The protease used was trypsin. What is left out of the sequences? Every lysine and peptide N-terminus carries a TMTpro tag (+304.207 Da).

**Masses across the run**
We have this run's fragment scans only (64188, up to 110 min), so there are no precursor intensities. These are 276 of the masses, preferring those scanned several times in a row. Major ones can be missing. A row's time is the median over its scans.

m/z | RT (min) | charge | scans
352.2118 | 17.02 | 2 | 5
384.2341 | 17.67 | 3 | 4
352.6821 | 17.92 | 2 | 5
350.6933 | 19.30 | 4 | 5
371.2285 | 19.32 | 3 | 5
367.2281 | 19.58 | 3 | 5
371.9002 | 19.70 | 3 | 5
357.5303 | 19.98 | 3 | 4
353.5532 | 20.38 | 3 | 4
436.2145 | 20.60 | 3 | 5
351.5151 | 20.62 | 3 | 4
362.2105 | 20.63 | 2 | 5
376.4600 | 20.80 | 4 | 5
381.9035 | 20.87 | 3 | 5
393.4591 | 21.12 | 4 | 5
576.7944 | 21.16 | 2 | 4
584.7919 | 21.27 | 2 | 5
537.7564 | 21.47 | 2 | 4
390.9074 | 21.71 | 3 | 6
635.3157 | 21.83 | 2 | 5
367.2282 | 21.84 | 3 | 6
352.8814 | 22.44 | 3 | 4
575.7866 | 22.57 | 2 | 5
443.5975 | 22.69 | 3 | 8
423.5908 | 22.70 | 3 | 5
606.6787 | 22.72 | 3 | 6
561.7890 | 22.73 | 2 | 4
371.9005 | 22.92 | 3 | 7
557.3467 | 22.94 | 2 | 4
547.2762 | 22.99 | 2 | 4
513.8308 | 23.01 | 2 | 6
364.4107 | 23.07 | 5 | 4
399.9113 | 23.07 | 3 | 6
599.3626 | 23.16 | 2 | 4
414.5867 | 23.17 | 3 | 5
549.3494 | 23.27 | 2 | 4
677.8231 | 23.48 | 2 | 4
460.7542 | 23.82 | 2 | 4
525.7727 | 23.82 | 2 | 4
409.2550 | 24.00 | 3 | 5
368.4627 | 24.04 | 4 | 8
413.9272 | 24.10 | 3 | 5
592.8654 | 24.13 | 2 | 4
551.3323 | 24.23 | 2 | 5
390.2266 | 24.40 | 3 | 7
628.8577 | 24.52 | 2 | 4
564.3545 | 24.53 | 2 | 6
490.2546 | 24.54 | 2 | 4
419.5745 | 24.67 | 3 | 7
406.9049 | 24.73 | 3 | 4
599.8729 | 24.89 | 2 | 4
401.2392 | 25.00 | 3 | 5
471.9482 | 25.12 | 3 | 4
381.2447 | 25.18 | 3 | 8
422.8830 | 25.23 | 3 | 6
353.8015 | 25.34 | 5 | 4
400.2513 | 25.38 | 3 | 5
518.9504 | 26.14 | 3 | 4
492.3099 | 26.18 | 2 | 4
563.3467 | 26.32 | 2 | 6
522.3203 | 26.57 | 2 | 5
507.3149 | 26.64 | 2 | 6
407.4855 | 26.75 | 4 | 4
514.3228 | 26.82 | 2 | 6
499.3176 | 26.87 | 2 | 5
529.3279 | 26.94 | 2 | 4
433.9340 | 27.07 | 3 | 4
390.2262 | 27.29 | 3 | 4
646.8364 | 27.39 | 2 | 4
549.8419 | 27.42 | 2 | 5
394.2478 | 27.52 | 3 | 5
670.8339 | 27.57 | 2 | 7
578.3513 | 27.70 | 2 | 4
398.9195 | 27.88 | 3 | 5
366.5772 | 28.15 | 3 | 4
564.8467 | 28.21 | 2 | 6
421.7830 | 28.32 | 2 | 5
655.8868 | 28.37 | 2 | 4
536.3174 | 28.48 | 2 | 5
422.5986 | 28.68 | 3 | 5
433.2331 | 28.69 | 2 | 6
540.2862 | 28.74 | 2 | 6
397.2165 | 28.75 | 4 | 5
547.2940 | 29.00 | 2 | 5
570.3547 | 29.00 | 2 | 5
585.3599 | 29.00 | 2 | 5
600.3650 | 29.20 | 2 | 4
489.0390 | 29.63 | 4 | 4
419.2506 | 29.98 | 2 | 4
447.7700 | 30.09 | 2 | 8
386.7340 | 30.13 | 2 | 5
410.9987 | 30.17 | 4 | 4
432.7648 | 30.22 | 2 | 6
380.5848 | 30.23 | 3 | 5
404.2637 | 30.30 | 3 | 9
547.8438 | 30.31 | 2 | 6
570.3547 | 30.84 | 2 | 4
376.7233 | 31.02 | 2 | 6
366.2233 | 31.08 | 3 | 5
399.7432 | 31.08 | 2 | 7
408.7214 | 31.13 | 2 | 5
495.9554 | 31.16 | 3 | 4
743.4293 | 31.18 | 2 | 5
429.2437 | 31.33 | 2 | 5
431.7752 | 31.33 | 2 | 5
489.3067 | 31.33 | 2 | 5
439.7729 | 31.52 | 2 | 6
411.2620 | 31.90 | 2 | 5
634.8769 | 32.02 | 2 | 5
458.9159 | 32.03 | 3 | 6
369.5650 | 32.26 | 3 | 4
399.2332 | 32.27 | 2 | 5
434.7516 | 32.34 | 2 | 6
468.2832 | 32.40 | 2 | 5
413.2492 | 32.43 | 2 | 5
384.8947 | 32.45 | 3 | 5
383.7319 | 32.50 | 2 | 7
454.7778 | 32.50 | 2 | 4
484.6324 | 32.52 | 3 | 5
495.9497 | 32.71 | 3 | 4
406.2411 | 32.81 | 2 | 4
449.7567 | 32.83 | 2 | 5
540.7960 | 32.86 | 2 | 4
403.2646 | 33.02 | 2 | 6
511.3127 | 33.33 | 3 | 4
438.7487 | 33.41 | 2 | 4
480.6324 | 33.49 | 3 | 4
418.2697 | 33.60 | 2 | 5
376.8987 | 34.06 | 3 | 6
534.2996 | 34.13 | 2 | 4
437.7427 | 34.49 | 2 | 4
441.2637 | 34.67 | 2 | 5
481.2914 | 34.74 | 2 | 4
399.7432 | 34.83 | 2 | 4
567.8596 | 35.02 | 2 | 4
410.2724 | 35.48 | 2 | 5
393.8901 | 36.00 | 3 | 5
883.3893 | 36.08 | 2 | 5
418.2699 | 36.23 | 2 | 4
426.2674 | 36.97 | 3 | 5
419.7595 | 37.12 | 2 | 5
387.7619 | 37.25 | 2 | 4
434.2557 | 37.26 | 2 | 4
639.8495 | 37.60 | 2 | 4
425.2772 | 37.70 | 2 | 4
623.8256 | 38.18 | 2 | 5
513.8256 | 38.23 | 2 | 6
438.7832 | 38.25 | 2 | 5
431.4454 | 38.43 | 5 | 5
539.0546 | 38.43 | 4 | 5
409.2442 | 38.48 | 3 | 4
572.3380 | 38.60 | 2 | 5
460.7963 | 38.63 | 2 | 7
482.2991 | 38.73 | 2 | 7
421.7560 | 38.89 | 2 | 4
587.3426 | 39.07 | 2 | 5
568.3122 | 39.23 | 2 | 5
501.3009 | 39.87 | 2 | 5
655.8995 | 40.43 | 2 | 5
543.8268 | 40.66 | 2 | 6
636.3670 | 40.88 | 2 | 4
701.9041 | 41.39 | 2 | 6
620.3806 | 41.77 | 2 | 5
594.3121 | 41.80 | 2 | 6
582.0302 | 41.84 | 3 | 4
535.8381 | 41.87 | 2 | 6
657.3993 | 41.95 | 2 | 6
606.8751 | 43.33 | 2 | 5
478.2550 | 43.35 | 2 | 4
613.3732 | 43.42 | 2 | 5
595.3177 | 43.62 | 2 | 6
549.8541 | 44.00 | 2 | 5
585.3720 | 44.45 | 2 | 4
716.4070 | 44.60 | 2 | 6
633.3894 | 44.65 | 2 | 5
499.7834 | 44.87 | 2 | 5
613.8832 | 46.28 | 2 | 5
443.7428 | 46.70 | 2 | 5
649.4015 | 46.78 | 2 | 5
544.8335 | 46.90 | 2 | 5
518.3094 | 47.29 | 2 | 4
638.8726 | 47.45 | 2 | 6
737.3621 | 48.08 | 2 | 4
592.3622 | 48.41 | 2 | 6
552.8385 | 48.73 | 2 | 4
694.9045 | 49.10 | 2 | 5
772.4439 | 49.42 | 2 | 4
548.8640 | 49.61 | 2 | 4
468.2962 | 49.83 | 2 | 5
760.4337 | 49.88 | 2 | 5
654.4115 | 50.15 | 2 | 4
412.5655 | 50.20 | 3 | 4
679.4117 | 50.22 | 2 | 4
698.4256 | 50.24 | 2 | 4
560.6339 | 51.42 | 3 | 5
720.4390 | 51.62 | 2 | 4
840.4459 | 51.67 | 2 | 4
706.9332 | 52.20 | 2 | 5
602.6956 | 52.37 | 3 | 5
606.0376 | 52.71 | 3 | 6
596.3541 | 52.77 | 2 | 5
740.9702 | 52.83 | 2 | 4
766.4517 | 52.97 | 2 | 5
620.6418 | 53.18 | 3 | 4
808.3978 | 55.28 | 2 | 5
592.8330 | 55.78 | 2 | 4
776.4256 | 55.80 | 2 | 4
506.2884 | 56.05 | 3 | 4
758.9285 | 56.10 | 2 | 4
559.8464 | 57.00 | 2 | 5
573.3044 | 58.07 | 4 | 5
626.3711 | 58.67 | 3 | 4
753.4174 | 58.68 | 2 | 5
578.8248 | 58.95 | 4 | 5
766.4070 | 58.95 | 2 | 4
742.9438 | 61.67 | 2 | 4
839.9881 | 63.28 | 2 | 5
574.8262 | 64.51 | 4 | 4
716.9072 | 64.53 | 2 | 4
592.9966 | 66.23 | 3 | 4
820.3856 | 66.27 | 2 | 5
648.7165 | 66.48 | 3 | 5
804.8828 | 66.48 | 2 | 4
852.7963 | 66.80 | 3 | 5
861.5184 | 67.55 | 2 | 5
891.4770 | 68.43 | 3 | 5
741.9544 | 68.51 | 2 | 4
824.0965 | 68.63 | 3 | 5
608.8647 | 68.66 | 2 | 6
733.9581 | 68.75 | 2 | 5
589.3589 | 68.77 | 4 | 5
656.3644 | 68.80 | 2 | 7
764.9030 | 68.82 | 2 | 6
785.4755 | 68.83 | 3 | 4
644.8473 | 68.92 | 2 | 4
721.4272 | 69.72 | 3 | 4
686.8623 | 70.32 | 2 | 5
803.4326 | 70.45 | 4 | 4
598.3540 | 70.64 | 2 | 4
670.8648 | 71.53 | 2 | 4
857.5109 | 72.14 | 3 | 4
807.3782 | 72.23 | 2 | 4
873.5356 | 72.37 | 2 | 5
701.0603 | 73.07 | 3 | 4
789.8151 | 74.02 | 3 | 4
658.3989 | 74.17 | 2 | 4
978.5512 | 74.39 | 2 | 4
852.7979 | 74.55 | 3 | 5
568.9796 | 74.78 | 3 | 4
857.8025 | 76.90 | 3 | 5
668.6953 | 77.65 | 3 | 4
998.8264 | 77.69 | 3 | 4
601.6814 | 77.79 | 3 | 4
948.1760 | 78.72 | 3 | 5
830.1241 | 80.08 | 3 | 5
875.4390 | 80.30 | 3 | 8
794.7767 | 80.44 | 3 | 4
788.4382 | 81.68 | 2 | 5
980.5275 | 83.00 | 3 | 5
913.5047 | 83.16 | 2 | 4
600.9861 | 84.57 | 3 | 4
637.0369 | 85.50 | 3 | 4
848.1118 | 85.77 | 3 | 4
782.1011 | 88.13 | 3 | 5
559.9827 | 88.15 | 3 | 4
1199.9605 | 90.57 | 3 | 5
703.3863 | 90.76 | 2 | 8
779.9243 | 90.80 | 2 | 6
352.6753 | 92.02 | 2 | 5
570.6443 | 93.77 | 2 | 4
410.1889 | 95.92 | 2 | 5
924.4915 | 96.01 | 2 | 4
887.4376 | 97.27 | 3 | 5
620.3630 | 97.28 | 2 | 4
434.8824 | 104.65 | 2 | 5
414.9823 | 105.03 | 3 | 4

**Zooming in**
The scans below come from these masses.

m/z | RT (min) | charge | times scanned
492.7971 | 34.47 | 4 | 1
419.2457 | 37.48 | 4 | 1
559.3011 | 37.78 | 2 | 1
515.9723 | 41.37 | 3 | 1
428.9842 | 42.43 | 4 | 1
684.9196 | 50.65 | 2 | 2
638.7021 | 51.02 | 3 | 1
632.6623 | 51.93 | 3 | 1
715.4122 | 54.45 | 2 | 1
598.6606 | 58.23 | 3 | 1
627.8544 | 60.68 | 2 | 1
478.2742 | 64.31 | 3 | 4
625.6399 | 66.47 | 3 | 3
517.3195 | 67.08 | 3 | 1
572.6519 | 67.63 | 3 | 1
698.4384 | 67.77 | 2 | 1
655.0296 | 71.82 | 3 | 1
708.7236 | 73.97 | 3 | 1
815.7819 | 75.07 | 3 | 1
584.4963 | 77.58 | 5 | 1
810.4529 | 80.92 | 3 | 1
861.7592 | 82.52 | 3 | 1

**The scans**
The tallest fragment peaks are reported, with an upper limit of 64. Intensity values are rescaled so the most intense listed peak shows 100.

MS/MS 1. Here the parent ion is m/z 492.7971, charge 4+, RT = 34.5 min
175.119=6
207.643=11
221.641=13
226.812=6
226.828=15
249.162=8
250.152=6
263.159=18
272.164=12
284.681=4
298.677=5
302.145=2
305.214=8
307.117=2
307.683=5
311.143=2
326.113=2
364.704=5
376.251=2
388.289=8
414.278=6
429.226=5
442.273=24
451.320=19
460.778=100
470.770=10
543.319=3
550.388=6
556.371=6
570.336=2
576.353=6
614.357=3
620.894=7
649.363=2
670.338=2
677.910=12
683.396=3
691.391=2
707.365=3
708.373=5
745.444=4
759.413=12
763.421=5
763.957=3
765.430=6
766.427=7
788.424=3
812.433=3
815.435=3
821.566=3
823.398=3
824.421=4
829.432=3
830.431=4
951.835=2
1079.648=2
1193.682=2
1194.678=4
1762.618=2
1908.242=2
Peak annotations:
| m/z | ion |
|---|---|
| 451.320 | y1 |
| 550.388 | y2 |
| 556.371 | y4²⁺ |
| 620.894 | y5²⁺ |
| 677.910 | y6²⁺ |
| 763.957 | y8²⁺ |
| 442.273 | b1 |
| 221.641 | b1²⁺ |
| 543.319 | b2 |
| 272.164 | b2²⁺ |
| 614.357 | b3 |
| 307.683 | b3²⁺ |
| 364.704 | b4²⁺ |
| 429.226 | b5²⁺ |
| 263.159 | b2-H2O²⁺ |
| 298.677 | b3-H2O²⁺ |
| 414.278 | a1 |
| 691.391 | EEK internal |
| 305.214 | cleaved tag |
Proposed peptides: {"HTANEEKVK": "99%"}

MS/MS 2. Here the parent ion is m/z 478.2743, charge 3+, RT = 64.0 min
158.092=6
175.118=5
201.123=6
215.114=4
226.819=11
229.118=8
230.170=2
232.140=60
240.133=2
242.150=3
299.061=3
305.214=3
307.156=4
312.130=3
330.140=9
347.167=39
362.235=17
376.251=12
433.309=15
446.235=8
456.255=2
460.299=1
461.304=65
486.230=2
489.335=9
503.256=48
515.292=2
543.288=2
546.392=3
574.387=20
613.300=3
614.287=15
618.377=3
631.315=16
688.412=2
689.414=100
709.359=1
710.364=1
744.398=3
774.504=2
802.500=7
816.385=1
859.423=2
Peak annotations:
| m/z | ion |
|---|---|
| 175.118 | y1 |
| 232.140 | y2 |
| 347.167 | y3 |
| 446.235 | y4 |
| 503.256 | y5 |
| 631.315 | y6 |
| 744.398 | y7 |
| 859.423 | y8 |
| 362.235 | b1 |
| 461.304 | b2 |
| 574.387 | b3 |
| 689.414 | b4 |
| 802.500 | b5 |
| 158.092 | y1-NH3 |
| 215.114 | y2-NH3 |
| 330.140 | y3-NH3 |
| 486.230 | y5-NH3 |
| 614.287 | y6-NH3 |
| 433.309 | a2 |
| 546.392 | a3 |
| 774.504 | a5 |
| 201.123 | LD-CO internal |
| 229.118 | LD internal |
| 242.150 | LQ internal |
| 305.214 | cleaved tag |
Proposed peptides: {"GVLDLQGVN[+0.9840]GR": "99%"}

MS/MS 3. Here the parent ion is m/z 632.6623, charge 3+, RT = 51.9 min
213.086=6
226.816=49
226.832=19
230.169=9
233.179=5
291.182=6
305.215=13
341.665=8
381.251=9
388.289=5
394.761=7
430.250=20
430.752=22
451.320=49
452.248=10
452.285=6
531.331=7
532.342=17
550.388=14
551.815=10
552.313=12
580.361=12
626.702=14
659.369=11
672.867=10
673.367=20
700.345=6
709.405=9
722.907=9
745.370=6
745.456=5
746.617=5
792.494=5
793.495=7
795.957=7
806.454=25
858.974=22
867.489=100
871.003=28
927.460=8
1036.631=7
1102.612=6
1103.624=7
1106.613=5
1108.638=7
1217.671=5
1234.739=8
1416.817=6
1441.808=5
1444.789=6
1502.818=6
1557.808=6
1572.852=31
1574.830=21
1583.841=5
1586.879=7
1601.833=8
Peak annotations:
| m/z | ion |
|---|---|
| 451.320 | y1 |
| 580.361 | y2 |
| 709.405 | y3 |
| 806.454 | y4 |
| 452.248 | b1 |
| 927.460 | b5 |
| 305.215 | cleaved tag |
Proposed peptides: {"M[+15.9949]M[+15.9949]TLNYPEEK": "99%"}

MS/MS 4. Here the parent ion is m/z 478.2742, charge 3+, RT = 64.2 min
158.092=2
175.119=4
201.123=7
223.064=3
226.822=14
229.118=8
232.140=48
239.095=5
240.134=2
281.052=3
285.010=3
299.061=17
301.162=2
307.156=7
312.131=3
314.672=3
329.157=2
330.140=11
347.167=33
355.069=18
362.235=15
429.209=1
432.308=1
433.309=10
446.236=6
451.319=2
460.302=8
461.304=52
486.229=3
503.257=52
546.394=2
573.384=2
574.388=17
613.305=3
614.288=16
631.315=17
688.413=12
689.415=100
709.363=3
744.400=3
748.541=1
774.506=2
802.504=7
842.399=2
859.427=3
Same precursor as scan 2 and at about the same time. Recurring here: that scan's y1, y2, y3, y4, y5, y6, y7 and y8.
Peak annotations:
| m/z | ion |
|---|---|
| 175.119 | y1 |
| 232.140 | y2 |
| 347.167 | y3 |
| 446.236 | y4 |
| 503.257 | y5 |
| 631.315 | y6 |
| 744.400 | y7 |
| 859.427 | y8 |
| 362.235 | b1 |
| 461.304 | b2 |
| 574.388 | b3 |
| 689.415 | b4 |
| 802.504 | b5 |
| 158.092 | y1-NH3 |
| 329.157 | y3-H2O |
| 330.140 | y3-NH3 |
| 429.209 | y4-NH3 |
| 486.229 | y5-NH3 |
| 614.288 | y6-NH3 |
| 842.399 | y8-NH3 |
| 433.309 | a2 |
| 546.394 | a3 |
| 774.506 | a5 |
| 201.123 | LD-CO internal |
| 229.118 | LD internal |
Proposed peptides: {"GVLDLQGVN[+0.9840]GR": "99%"}

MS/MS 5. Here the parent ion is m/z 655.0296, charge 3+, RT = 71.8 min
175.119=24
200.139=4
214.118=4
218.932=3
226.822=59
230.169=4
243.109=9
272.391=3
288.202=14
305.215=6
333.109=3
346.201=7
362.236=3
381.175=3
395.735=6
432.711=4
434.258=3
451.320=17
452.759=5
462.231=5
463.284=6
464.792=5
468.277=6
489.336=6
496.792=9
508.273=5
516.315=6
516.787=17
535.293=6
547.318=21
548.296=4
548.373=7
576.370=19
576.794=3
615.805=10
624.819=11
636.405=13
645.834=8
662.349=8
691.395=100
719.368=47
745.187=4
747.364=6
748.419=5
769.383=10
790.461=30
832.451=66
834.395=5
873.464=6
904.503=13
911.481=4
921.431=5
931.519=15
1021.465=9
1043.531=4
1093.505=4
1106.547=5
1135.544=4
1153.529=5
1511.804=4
Peak annotations:
| m/z | ion |
|---|---|
| 175.119 | y1 |
| 547.318 | y5 |
| 662.349 | y6 |
| 719.368 | y7 |
| 832.451 | y8 |
| 931.519 | y9 |
| 362.236 | b1 |
| 463.284 | b2 |
| 576.370 | b3 |
| 691.395 | b4 |
| 790.461 | b5 |
| 904.503 | b6 |
| 548.373 | a3 |
| 214.118 | VN internal |
| 243.109 | NQ internal |
| 305.215 | cleaved tag |
Proposed peptides: {"GTLDVNQVIGDTTAVR": "99%"}

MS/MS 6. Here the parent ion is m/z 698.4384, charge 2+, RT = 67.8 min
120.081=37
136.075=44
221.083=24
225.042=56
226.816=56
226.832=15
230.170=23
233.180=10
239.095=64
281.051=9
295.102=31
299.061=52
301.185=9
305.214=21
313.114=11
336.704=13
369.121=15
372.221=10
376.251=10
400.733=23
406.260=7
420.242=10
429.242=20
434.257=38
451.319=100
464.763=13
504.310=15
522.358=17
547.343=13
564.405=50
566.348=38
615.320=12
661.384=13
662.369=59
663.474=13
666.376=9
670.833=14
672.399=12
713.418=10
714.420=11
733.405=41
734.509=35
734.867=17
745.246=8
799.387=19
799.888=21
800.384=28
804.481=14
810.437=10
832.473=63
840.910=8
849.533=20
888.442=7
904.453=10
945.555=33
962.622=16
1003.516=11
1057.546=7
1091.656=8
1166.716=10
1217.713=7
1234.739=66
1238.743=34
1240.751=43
Peak annotations:
| m/z | ion |
|---|---|
| 451.319 | y1 |
| 564.405 | y2 |
| 663.474 | y3 |
| 849.533 | y5 |
| 962.622 | y6 |
| 434.257 | b1 |
| 547.343 | b2 |
| 733.405 | b4 |
| 832.473 | b5 |
| 945.555 | b6 |
| 406.260 | a1 |
| 804.481 | a5 |
| 305.214 | cleaved tag |
Proposed peptides: {"ELADVIK": "45%"}

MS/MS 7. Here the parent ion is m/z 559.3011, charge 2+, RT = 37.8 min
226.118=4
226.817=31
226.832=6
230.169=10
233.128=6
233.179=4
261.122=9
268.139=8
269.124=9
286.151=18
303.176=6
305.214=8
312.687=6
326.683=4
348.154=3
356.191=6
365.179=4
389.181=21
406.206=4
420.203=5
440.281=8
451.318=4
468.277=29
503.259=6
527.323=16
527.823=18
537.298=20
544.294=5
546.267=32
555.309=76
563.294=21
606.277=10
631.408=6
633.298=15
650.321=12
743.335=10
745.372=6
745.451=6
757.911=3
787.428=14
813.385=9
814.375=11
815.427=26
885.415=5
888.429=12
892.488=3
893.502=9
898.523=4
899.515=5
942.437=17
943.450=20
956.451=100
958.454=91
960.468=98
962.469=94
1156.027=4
Peak annotations: none
Proposed peptides: none found

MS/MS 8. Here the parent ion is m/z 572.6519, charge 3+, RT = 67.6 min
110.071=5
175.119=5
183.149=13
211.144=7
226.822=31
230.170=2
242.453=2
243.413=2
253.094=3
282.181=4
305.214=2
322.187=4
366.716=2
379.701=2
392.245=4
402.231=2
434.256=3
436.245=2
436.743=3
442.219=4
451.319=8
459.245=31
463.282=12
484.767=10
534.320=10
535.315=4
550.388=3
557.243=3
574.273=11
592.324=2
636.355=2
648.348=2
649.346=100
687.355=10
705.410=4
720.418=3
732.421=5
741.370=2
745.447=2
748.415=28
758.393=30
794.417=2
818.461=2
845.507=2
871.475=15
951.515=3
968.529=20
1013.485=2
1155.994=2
Peak annotations:
| m/z | ion |
|---|---|
| 175.119 | y1 |
| 322.187 | y2 |
| 459.245 | y3 |
| 574.273 | y4 |
| 687.355 | y5 |
| 758.393 | y6 |
| 379.701 | y6²⁺ |
| 871.475 | y7 |
| 436.245 | y7²⁺ |
| 968.529 | y8 |
| 484.767 | y8²⁺ |
| 392.245 | b1 |
| 463.282 | b2 |
| 534.320 | b3 |
| 649.346 | b4 |
| 748.415 | b5 |
| 442.219 | y3-NH3 |
| 557.243 | y4-NH3 |
| 741.370 | y6-NH3 |
| 720.418 | a5 |
| 183.149 | PL-CO internal |
| 211.144 | PL internal |
| 253.094 | DH internal |
| 282.181 | PLA internal |
| 110.071 | Imm-H |
| 305.214 | cleaved tag |
Proposed peptides: {"SAADVPLAIDHFR": "99%"}

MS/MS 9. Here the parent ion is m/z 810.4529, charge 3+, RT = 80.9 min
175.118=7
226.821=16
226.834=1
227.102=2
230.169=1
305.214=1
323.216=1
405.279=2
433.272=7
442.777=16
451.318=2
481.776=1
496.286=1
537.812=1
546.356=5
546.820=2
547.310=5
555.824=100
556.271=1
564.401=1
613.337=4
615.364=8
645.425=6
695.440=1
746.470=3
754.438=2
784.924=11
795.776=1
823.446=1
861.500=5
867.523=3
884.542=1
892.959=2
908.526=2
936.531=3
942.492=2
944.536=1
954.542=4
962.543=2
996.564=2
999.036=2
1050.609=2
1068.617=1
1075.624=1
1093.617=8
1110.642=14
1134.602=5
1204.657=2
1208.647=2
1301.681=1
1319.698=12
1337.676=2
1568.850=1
Peak annotations:
| m/z | ion |
|---|---|
| 175.118 | y1 |
| 615.364 | y5 |
| 884.542 | y7 |
| 442.777 | y7²⁺ |
| 1110.642 | y9 |
| 555.824 | y9²⁺ |
| 613.337 | y10²⁺ |
| 1568.850 | y13 |
| 784.924 | y13²⁺ |
| 892.959 | y15²⁺ |
| 942.492 | y16²⁺ |
| 999.036 | y17²⁺ |
| 433.272 | b1 |
| 546.356 | b2 |
| 645.425 | b3 |
| 746.470 | b4 |
| 861.500 | b5 |
| 962.543 | b6 |
| 1075.624 | b7 |
| 1319.698 | b9 |
| 754.438 | y6-NH3 |
| 867.523 | y7-NH3 |
| 996.564 | y8-NH3 |
| 1093.617 | y9-NH3 |
| 546.820 | y9-H2O²⁺ |
| 547.310 | y9-NH3²⁺ |
| 1208.647 | y10-NH3 |
| 1337.676 | y11-NH3 |
| 944.536 | b6-H2O |
| 1301.681 | b9-H2O |
| 405.279 | a1 |
| 227.102 | PE internal |
| 496.286 | PEIR internal |
| 305.214 | cleaved tag |
Proposed peptides: {"QLVTDTLEDPEIRPMVLR": "99%"}

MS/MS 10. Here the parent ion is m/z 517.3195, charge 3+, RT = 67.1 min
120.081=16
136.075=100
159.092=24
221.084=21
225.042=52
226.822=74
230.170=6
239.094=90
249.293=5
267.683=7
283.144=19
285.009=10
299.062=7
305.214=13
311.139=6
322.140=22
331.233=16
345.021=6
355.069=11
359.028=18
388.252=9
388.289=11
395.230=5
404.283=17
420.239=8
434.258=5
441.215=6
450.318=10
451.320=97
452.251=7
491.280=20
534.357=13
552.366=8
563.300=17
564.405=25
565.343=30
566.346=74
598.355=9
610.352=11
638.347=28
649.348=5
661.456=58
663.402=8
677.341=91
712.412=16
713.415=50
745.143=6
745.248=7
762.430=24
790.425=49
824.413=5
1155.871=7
Peak annotations:
| m/z | ion |
|---|---|
| 451.320 | y1 |
| 564.405 | y2 |
| 661.456 | y3 |
| 331.233 | y3²⁺ |
| 434.258 | b1 |
| 563.300 | b2 |
| 677.341 | b3 |
| 790.425 | b4 |
| 649.348 | a3 |
| 762.430 | a4 |
| 305.214 | cleaved tag |
Proposed peptides: {"EENLVPLK": "99%"}

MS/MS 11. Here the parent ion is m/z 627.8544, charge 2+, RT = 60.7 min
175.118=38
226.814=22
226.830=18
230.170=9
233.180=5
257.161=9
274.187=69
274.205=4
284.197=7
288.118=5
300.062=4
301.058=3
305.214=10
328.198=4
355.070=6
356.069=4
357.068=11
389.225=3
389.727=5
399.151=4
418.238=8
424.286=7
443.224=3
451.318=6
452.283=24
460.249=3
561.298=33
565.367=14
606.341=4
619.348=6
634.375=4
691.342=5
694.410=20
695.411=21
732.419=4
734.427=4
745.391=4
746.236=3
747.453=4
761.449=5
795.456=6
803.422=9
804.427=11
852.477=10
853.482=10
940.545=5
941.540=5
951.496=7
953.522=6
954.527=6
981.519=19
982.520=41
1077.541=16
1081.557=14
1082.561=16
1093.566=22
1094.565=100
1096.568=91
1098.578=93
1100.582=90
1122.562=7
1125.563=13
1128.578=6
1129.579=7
Peak annotations:
| m/z | ion |
|---|---|
| 175.118 | y1 |
| 274.187 | y2 |
| 460.249 | y4 |
| 561.298 | y5 |
| 803.422 | y7 |
| 452.283 | b1 |
| 565.367 | b2 |
| 694.410 | b3 |
| 795.456 | b4 |
| 852.477 | b5 |
| 981.519 | b6 |
| 257.161 | y2-NH3 |
| 443.224 | y4-NH3 |
| 424.286 | a1 |
| 953.522 | a6 |
| 288.118 | ETG internal |
| 305.214 | cleaved tag |
| 853.482 | b5 M+1 |
| 954.527 | a6 M+1 |
Proposed peptides: {"FLETGEVR": "99%"}

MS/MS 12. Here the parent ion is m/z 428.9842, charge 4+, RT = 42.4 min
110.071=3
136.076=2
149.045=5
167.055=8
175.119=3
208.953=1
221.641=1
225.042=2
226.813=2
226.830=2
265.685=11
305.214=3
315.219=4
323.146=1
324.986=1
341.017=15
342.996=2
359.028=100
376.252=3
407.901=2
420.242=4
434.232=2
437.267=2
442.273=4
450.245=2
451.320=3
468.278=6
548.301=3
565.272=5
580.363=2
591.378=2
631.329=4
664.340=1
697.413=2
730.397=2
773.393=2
Peak annotations:
| m/z | ion |
|---|---|
| 175.119 | y1 |
| 631.329 | y5 |
| 730.397 | y6 |
| 434.232 | y7²⁺ |
| 420.242 | b1 |
| 548.301 | b2 |
| 110.071 | Imm-H |
| 305.214 | cleaved tag |
Proposed peptides: {"DQIGQHVFTAHR": "90%"}

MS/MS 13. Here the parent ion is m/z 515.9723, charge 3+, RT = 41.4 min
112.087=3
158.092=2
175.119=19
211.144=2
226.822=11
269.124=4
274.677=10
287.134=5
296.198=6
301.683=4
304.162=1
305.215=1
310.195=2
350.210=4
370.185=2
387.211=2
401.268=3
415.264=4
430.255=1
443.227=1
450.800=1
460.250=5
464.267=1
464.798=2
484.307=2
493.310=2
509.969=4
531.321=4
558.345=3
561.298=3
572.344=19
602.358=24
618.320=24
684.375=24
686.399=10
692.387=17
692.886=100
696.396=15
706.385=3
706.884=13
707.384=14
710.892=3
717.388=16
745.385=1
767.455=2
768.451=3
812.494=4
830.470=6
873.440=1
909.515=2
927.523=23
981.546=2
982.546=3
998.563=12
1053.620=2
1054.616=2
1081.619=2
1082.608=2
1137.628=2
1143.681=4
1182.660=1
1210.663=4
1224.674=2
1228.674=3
Peak annotations:
| m/z | ion |
|---|---|
| 175.119 | y1 |
| 304.162 | y2 |
| 460.250 | y4 |
| 561.298 | y5 |
| 618.320 | y6 |
| 717.388 | y7 |
| 830.470 | y8 |
| 927.523 | y9 |
| 464.267 | y9²⁺ |
| 998.563 | y10 |
| 274.677 | b2²⁺ |
| 310.195 | b3²⁺ |
| 415.264 | b5²⁺ |
| 464.798 | b6²⁺ |
| 493.310 | b7²⁺ |
| 1143.681 | b9 |
| 572.344 | b9²⁺ |
| 686.399 | b11²⁺ |
| 158.092 | y1-NH3 |
| 287.134 | y2-NH3 |
| 443.227 | y4-NH3 |
| 909.515 | y9-H2O |
| 1137.628 | y11-NH3 |
| 531.321 | b2-NH3 |
| 602.358 | b3-NH3 |
| 301.683 | b3-NH3²⁺ |
| 350.210 | b4-NH3²⁺ |
| 812.494 | b5-NH3 |
| 484.307 | b7-H2O²⁺ |
| 509.969 | prec-H2O³⁺ |
| 211.144 | PL internal |
| 112.087 | Imm-R-NH3 |
| 305.215 | cleaved tag |
Proposed peptides: {"SRAPLVGTGVER": "99%"}

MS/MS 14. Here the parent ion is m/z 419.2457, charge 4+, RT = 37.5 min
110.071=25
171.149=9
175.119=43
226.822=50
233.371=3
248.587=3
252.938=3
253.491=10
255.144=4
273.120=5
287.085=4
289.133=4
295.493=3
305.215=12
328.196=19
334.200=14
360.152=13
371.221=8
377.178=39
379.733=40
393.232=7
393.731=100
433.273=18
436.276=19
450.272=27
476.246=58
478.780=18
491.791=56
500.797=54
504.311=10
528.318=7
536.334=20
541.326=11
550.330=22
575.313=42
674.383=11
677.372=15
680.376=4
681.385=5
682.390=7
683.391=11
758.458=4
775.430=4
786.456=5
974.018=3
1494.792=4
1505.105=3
Peak annotations:
| m/z | ion |
|---|---|
| 175.119 | y1 |
| 377.178 | y3 |
| 476.246 | y4 |
| 575.313 | y5 |
| 674.383 | y6 |
| 775.430 | y7 |
| 786.456 | b4 |
| 393.731 | b4²⁺ |
| 450.272 | b5²⁺ |
| 500.797 | b6²⁺ |
| 334.200 | b6³⁺ |
| 550.330 | b7²⁺ |
| 433.273 | b9³⁺ |
| 273.120 | y2-NH3 |
| 360.152 | y3-NH3 |
| 491.791 | b6-H2O²⁺ |
| 541.326 | b7-H2O²⁺ |
| 758.458 | a4 |
| 110.071 | Imm-H |
| 305.215 | cleaved tag |
Proposed peptides: {"RTSHITVVVSDR": "99%"}

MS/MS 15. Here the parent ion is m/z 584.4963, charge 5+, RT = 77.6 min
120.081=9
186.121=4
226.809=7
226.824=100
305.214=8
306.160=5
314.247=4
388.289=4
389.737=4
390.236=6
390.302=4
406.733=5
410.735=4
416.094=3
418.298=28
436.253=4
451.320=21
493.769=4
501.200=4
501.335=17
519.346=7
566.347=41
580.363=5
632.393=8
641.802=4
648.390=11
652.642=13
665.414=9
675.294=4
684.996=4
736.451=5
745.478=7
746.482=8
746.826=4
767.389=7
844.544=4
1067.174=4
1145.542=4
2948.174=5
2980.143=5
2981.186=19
Peak annotations: none
Proposed peptides: unidentified

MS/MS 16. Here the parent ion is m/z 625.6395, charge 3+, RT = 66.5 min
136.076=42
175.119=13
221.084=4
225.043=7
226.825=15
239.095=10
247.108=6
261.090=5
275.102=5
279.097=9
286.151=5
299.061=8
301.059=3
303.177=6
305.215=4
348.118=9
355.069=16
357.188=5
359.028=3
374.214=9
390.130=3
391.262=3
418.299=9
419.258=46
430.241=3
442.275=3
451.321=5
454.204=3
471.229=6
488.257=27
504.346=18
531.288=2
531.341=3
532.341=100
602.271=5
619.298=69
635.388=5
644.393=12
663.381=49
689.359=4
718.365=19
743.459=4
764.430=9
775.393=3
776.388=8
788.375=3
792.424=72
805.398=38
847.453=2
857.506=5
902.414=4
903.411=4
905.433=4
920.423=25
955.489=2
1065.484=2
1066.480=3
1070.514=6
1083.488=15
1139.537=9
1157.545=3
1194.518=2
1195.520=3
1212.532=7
Peak annotations:
| m/z | ion |
|---|---|
| 175.119 | y1 |
| 303.177 | y2 |
| 374.214 | y3 |
| 488.257 | y4 |
| 619.298 | y5 |
| 718.365 | y6 |
| 805.398 | y7 |
| 920.423 | y8 |
| 1083.488 | y9 |
| 1212.532 | y10 |
| 419.258 | b1 |
| 532.341 | b2 |
| 663.381 | b3 |
| 792.424 | b4 |
| 955.489 | b5 |
| 1070.514 | b6 |
| 1157.545 | b7 |
| 286.151 | y2-NH3 |
| 357.188 | y3-NH3 |
| 471.229 | y4-NH3 |
| 602.271 | y5-NH3 |
| 788.375 | y7-NH3 |
| 902.414 | y8-H2O |
| 1065.484 | y9-H2O |
| 1194.518 | y10-H2O |
| 775.393 | b4-NH3 |
| 1139.537 | b7-H2O |
| 391.262 | a1 |
| 504.346 | a2 |
| 635.388 | a3 |
| 764.430 | a4 |
| 261.090 | ME internal |
| 279.097 | YD internal |
| 136.076 | Imm-Y |
| 305.215 | cleaved tag |
| 903.411 | y8-H2O M+1 |
| 1066.480 | y9-H2O M+1 |
| 1195.520 | y10-H2O M+1 |
Proposed peptides: {"NLMEYDSVMNAQR": "99%"}

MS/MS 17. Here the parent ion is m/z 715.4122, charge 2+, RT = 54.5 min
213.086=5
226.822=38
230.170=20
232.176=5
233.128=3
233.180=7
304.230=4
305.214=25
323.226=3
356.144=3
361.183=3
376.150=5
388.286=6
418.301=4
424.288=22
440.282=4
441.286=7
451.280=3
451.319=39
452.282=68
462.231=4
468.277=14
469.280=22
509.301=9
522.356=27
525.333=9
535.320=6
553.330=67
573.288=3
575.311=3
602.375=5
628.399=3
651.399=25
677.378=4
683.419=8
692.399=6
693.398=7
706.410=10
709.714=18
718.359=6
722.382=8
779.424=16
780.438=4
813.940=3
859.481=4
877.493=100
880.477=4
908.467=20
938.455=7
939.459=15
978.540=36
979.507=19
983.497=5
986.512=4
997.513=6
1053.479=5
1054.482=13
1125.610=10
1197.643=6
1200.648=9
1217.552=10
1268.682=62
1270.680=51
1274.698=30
Peak annotations:
| m/z | ion |
|---|---|
| 451.319 | y1 |
| 522.356 | y2 |
| 651.399 | y3 |
| 780.438 | y4 |
| 877.493 | y5 |
| 978.540 | y6 |
| 452.282 | b1 |
| 553.330 | b2 |
| 779.424 | b4 |
| 908.467 | b5 |
| 979.507 | b6 |
| 859.481 | y5-H2O |
| 535.320 | b2-H2O |
| 424.288 | a1 |
| 525.333 | a2 |
| 880.477 | a5 |
| 706.410 | prec-H2O²⁺ |
| 356.144 | PEE internal |
| 305.214 | cleaved tag |
Proposed peptides: {"FTPEEAK": "99%"}

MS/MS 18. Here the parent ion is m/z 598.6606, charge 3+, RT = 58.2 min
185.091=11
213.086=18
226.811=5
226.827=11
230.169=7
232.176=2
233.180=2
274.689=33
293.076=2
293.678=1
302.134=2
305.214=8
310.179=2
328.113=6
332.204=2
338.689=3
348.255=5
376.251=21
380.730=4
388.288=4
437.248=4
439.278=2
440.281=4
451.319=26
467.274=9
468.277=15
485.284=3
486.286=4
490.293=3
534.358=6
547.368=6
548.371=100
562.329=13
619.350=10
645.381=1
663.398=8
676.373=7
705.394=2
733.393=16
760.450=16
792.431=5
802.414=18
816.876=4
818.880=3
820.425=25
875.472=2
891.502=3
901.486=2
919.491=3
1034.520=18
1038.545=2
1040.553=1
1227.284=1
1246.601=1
Peak annotations:
| m/z | ion |
|---|---|
| 451.319 | y1 |
| 548.371 | y2 |
| 274.689 | y2²⁺ |
| 663.398 | y3 |
| 332.204 | y3²⁺ |
| 760.450 | y4 |
| 380.730 | y4²⁺ |
| 875.472 | y5 |
| 376.251 | b1 |
| 562.329 | b2 |
| 619.350 | b3 |
| 676.373 | b4 |
| 733.393 | b5 |
| 820.425 | b6 |
| 919.491 | b7 |
| 1034.520 | b8 |
| 1246.601 | b10 |
| 645.381 | y3-H2O |
| 802.414 | b6-H2O |
| 901.486 | b7-H2O |
| 348.255 | a1 |
| 705.394 | a5 |
| 792.431 | a6 |
| 891.502 | a7 |
| 185.091 | DP-CO internal |
| 213.086 | DP internal |
| 302.134 | SVD internal |
| 328.113 | DPD internal |
| 305.214 | cleaved tag |
Proposed peptides: {"AWGGGSVDPDPK": "99%"}

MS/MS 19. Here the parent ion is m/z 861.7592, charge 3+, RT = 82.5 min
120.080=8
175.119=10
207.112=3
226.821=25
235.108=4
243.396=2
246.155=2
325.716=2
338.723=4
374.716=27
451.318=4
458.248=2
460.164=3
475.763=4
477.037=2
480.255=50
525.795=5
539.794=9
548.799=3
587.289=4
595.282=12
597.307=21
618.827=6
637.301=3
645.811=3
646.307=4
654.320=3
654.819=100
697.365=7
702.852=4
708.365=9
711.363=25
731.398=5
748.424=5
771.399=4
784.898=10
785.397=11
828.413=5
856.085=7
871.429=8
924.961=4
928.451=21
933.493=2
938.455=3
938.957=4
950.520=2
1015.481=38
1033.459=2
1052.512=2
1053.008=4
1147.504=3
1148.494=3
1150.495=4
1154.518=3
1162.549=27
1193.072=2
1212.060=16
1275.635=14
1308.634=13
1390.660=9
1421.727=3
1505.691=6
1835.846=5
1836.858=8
Peak annotations:
| m/z | ion |
|---|---|
| 175.119 | y1 |
| 246.155 | y2 |
| 480.255 | y4 |
| 595.282 | y5 |
| 708.365 | y6 |
| 871.429 | y7 |
| 928.451 | y8 |
| 1015.481 | y9 |
| 1162.549 | y10 |
| 1275.635 | y11 |
| 1390.660 | y12 |
| 1505.691 | y13 |
| 1835.846 | y16 |
| 748.424 | b4 |
| 374.716 | b4²⁺ |
| 950.520 | b6 |
| 475.763 | b6²⁺ |
| 539.794 | b7²⁺ |
| 597.307 | b8²⁺ |
| 1308.634 | b9 |
| 654.819 | b9²⁺ |
| 1421.727 | b10 |
| 711.363 | b10²⁺ |
| 784.898 | b11²⁺ |
| 828.413 | b12²⁺ |
| 938.455 | b14²⁺ |
| 1052.512 | b16²⁺ |
| 731.398 | b4-NH3 |
| 933.493 | b6-NH3 |
| 645.811 | b9-H2O²⁺ |
| 646.307 | b9-NH3²⁺ |
| 702.852 | b10-NH3²⁺ |
| 856.085 | prec-NH3³⁺ |
| 207.112 | FS-CO internal |
| 235.108 | FS internal |
| 460.164 | TQDD internal |
| 120.080 | Imm-F |
| 785.397 | b11²⁺ M+1 |
| 938.957 | b14²⁺ M+1 |
| 1053.008 | b16²⁺ M+1 |
| 1836.858 | y16 M+1 |
Proposed peptides: {"RTADTTQDDLFSGYLDSFAR": "99%"}

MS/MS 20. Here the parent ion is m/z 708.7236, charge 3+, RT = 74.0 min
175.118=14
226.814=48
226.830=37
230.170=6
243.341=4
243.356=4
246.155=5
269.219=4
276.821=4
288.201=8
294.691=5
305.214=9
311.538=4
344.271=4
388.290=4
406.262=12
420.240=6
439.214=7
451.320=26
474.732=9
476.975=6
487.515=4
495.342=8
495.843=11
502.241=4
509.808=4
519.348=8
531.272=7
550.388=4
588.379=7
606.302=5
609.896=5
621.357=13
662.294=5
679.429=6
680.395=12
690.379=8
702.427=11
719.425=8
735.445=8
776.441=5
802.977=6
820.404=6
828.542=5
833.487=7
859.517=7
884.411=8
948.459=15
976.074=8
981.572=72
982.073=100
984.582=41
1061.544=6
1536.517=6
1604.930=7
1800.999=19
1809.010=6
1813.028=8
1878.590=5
Peak annotations:
| m/z | ion |
|---|---|
| 451.320 | y1 |
| 588.379 | y2 |
| 294.691 | y2²⁺ |
| 735.445 | y3 |
| 420.240 | b1 |
| 606.302 | b3 |
| 820.404 | b5 |
| 948.459 | b7 |
| 1061.544 | b8 |
| 305.214 | cleaved tag |
Proposed peptides: {"DADVDGALAASVFHK": "90%"}

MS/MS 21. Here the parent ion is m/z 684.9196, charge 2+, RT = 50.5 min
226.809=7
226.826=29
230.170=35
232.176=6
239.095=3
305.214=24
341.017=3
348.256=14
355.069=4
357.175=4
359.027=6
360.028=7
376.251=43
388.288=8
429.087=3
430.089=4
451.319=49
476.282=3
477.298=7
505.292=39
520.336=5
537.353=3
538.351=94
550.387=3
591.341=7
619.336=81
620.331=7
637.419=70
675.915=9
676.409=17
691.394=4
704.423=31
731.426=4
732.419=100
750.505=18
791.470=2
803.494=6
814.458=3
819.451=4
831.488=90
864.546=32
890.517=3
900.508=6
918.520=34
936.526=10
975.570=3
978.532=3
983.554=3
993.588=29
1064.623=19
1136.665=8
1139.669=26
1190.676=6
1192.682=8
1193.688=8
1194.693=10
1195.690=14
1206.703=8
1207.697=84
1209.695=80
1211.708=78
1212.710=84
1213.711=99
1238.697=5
Peak annotations:
| m/z | ion |
|---|---|
| 451.319 | y1 |
| 538.351 | y2 |
| 637.419 | y3 |
| 750.505 | y4 |
| 864.546 | y5 |
| 993.588 | y6 |
| 376.251 | b1 |
| 505.292 | b2 |
| 619.336 | b3 |
| 732.419 | b4 |
| 831.488 | b5 |
| 918.520 | b6 |
| 520.336 | y2-H2O |
| 975.570 | y6-H2O |
| 814.458 | b5-NH3 |
| 900.508 | b6-H2O |
| 348.256 | a1 |
| 477.298 | a2 |
| 591.341 | a3 |
| 704.423 | a4 |
| 803.494 | a5 |
| 675.915 | prec-H2O²⁺ |
| 676.409 | prec-NH3²⁺ |
| 357.175 | ENI internal |
| 305.214 | cleaved tag |
Proposed peptides: {"AENIVSK": "99%"}

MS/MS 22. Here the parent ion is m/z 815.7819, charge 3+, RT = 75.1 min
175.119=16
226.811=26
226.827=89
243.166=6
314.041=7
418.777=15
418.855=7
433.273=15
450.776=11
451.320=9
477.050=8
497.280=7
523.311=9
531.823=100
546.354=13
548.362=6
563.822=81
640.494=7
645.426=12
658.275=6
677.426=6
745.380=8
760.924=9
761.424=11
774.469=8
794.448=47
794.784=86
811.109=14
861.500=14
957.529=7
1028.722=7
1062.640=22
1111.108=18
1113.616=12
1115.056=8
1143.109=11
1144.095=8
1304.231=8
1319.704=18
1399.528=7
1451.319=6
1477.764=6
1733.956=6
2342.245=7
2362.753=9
Relative to scan 9, this peptide measures about 15.99 Da heavier. The peaks in common include that scan's b1, b2, b3, b5, b9 and y1. Shifted by that mass, divided by the ion's charge: scan 9's y7²⁺ to 450.776, y9²⁺ to 563.822.
Peak annotations:
| m/z | ion |
|---|---|
| 175.119 | y1 |
| 450.776 | y7²⁺ |
| 563.822 | y9²⁺ |
| 433.273 | b1 |
| 546.354 | b2 |
| 645.426 | b3 |
| 861.500 | b5 |
| 1319.704 | b9 |
| 418.777 | y7-CH4SO²⁺ |
| 1062.640 | y9-CH4SO |
| 531.823 | y9-CH4SO²⁺ |
| 794.448 | prec-CH4SO³⁺ |
| 794.784 | prec-CH4SO³⁺ M+1 |
Proposed peptides: {"QLVTDTLEDPEIRPM[+15.9949]VLR": "90%"}

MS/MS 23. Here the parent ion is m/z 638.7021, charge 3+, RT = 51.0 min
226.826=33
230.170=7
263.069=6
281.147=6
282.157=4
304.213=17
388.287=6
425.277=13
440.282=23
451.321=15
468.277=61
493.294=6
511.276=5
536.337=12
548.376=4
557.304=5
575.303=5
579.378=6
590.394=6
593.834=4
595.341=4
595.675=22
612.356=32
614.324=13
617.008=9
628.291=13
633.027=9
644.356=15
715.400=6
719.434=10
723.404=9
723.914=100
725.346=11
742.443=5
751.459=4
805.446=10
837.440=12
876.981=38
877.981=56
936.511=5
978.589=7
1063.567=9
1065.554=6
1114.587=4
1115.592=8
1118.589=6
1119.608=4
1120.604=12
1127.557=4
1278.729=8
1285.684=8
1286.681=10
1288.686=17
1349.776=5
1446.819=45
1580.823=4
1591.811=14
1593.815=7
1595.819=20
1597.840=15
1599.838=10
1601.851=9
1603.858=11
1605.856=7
Peak annotations:
| m/z | ion |
|---|---|
| 304.213 | y2²⁺ |
| 425.277 | y4²⁺ |
| 978.589 | y5 |
| 1278.729 | y8 |
| 1349.776 | y9 |
| 1446.819 | y10 |
| 723.914 | y10²⁺ |
| 468.277 | b1 |
| 723.404 | b4 |
| 837.440 | b5 |
| 936.511 | b6 |
| 1065.554 | b7 |
| 590.394 | y2-NH3 |
| 719.434 | y3-NH3 |
| 715.400 | y10-NH3²⁺ |
| 440.282 | a1 |
| 633.027 | prec-NH3³⁺ |
Proposed peptides: {"YPASNVEIEKR": "99%"}

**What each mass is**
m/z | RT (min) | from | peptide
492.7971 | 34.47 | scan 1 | HTANEEKVK
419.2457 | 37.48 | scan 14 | RTSHITVVVSDR
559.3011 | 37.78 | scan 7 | unknown
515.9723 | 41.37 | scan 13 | SRAPLVGTGVER
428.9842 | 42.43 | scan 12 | DQIGQHVFTAHR
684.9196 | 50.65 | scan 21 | AENIVSK
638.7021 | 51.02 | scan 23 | YPASNVEIEKR
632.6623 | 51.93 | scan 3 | M[+15.9949]M[+15.9949]TLNYPEEK
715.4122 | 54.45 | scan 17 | FTPEEAK
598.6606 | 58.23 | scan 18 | AWGGGSVDPDPK
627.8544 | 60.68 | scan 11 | FLETGEVR
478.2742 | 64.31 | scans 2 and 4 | GVLDLQGVN[+0.9840]GR
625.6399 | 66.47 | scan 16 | NLMEYDSVMNAQR
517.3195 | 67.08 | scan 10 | EENLVPLK
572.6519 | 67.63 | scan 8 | SAADVPLAIDHFR
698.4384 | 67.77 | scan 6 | ELADVIK (only a guess)
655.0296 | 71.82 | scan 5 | GTLDVNQVIGDTTAVR
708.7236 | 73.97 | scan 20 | DADVDGALAASVFHK
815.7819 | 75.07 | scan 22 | QLVTDTLEDPEIRPM[+15.9949]VLR
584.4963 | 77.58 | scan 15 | unknown
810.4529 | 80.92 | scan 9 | QLVTDTLEDPEIRPMVLR
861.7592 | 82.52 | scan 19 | RTADTTQDDLFSGYLDSFAR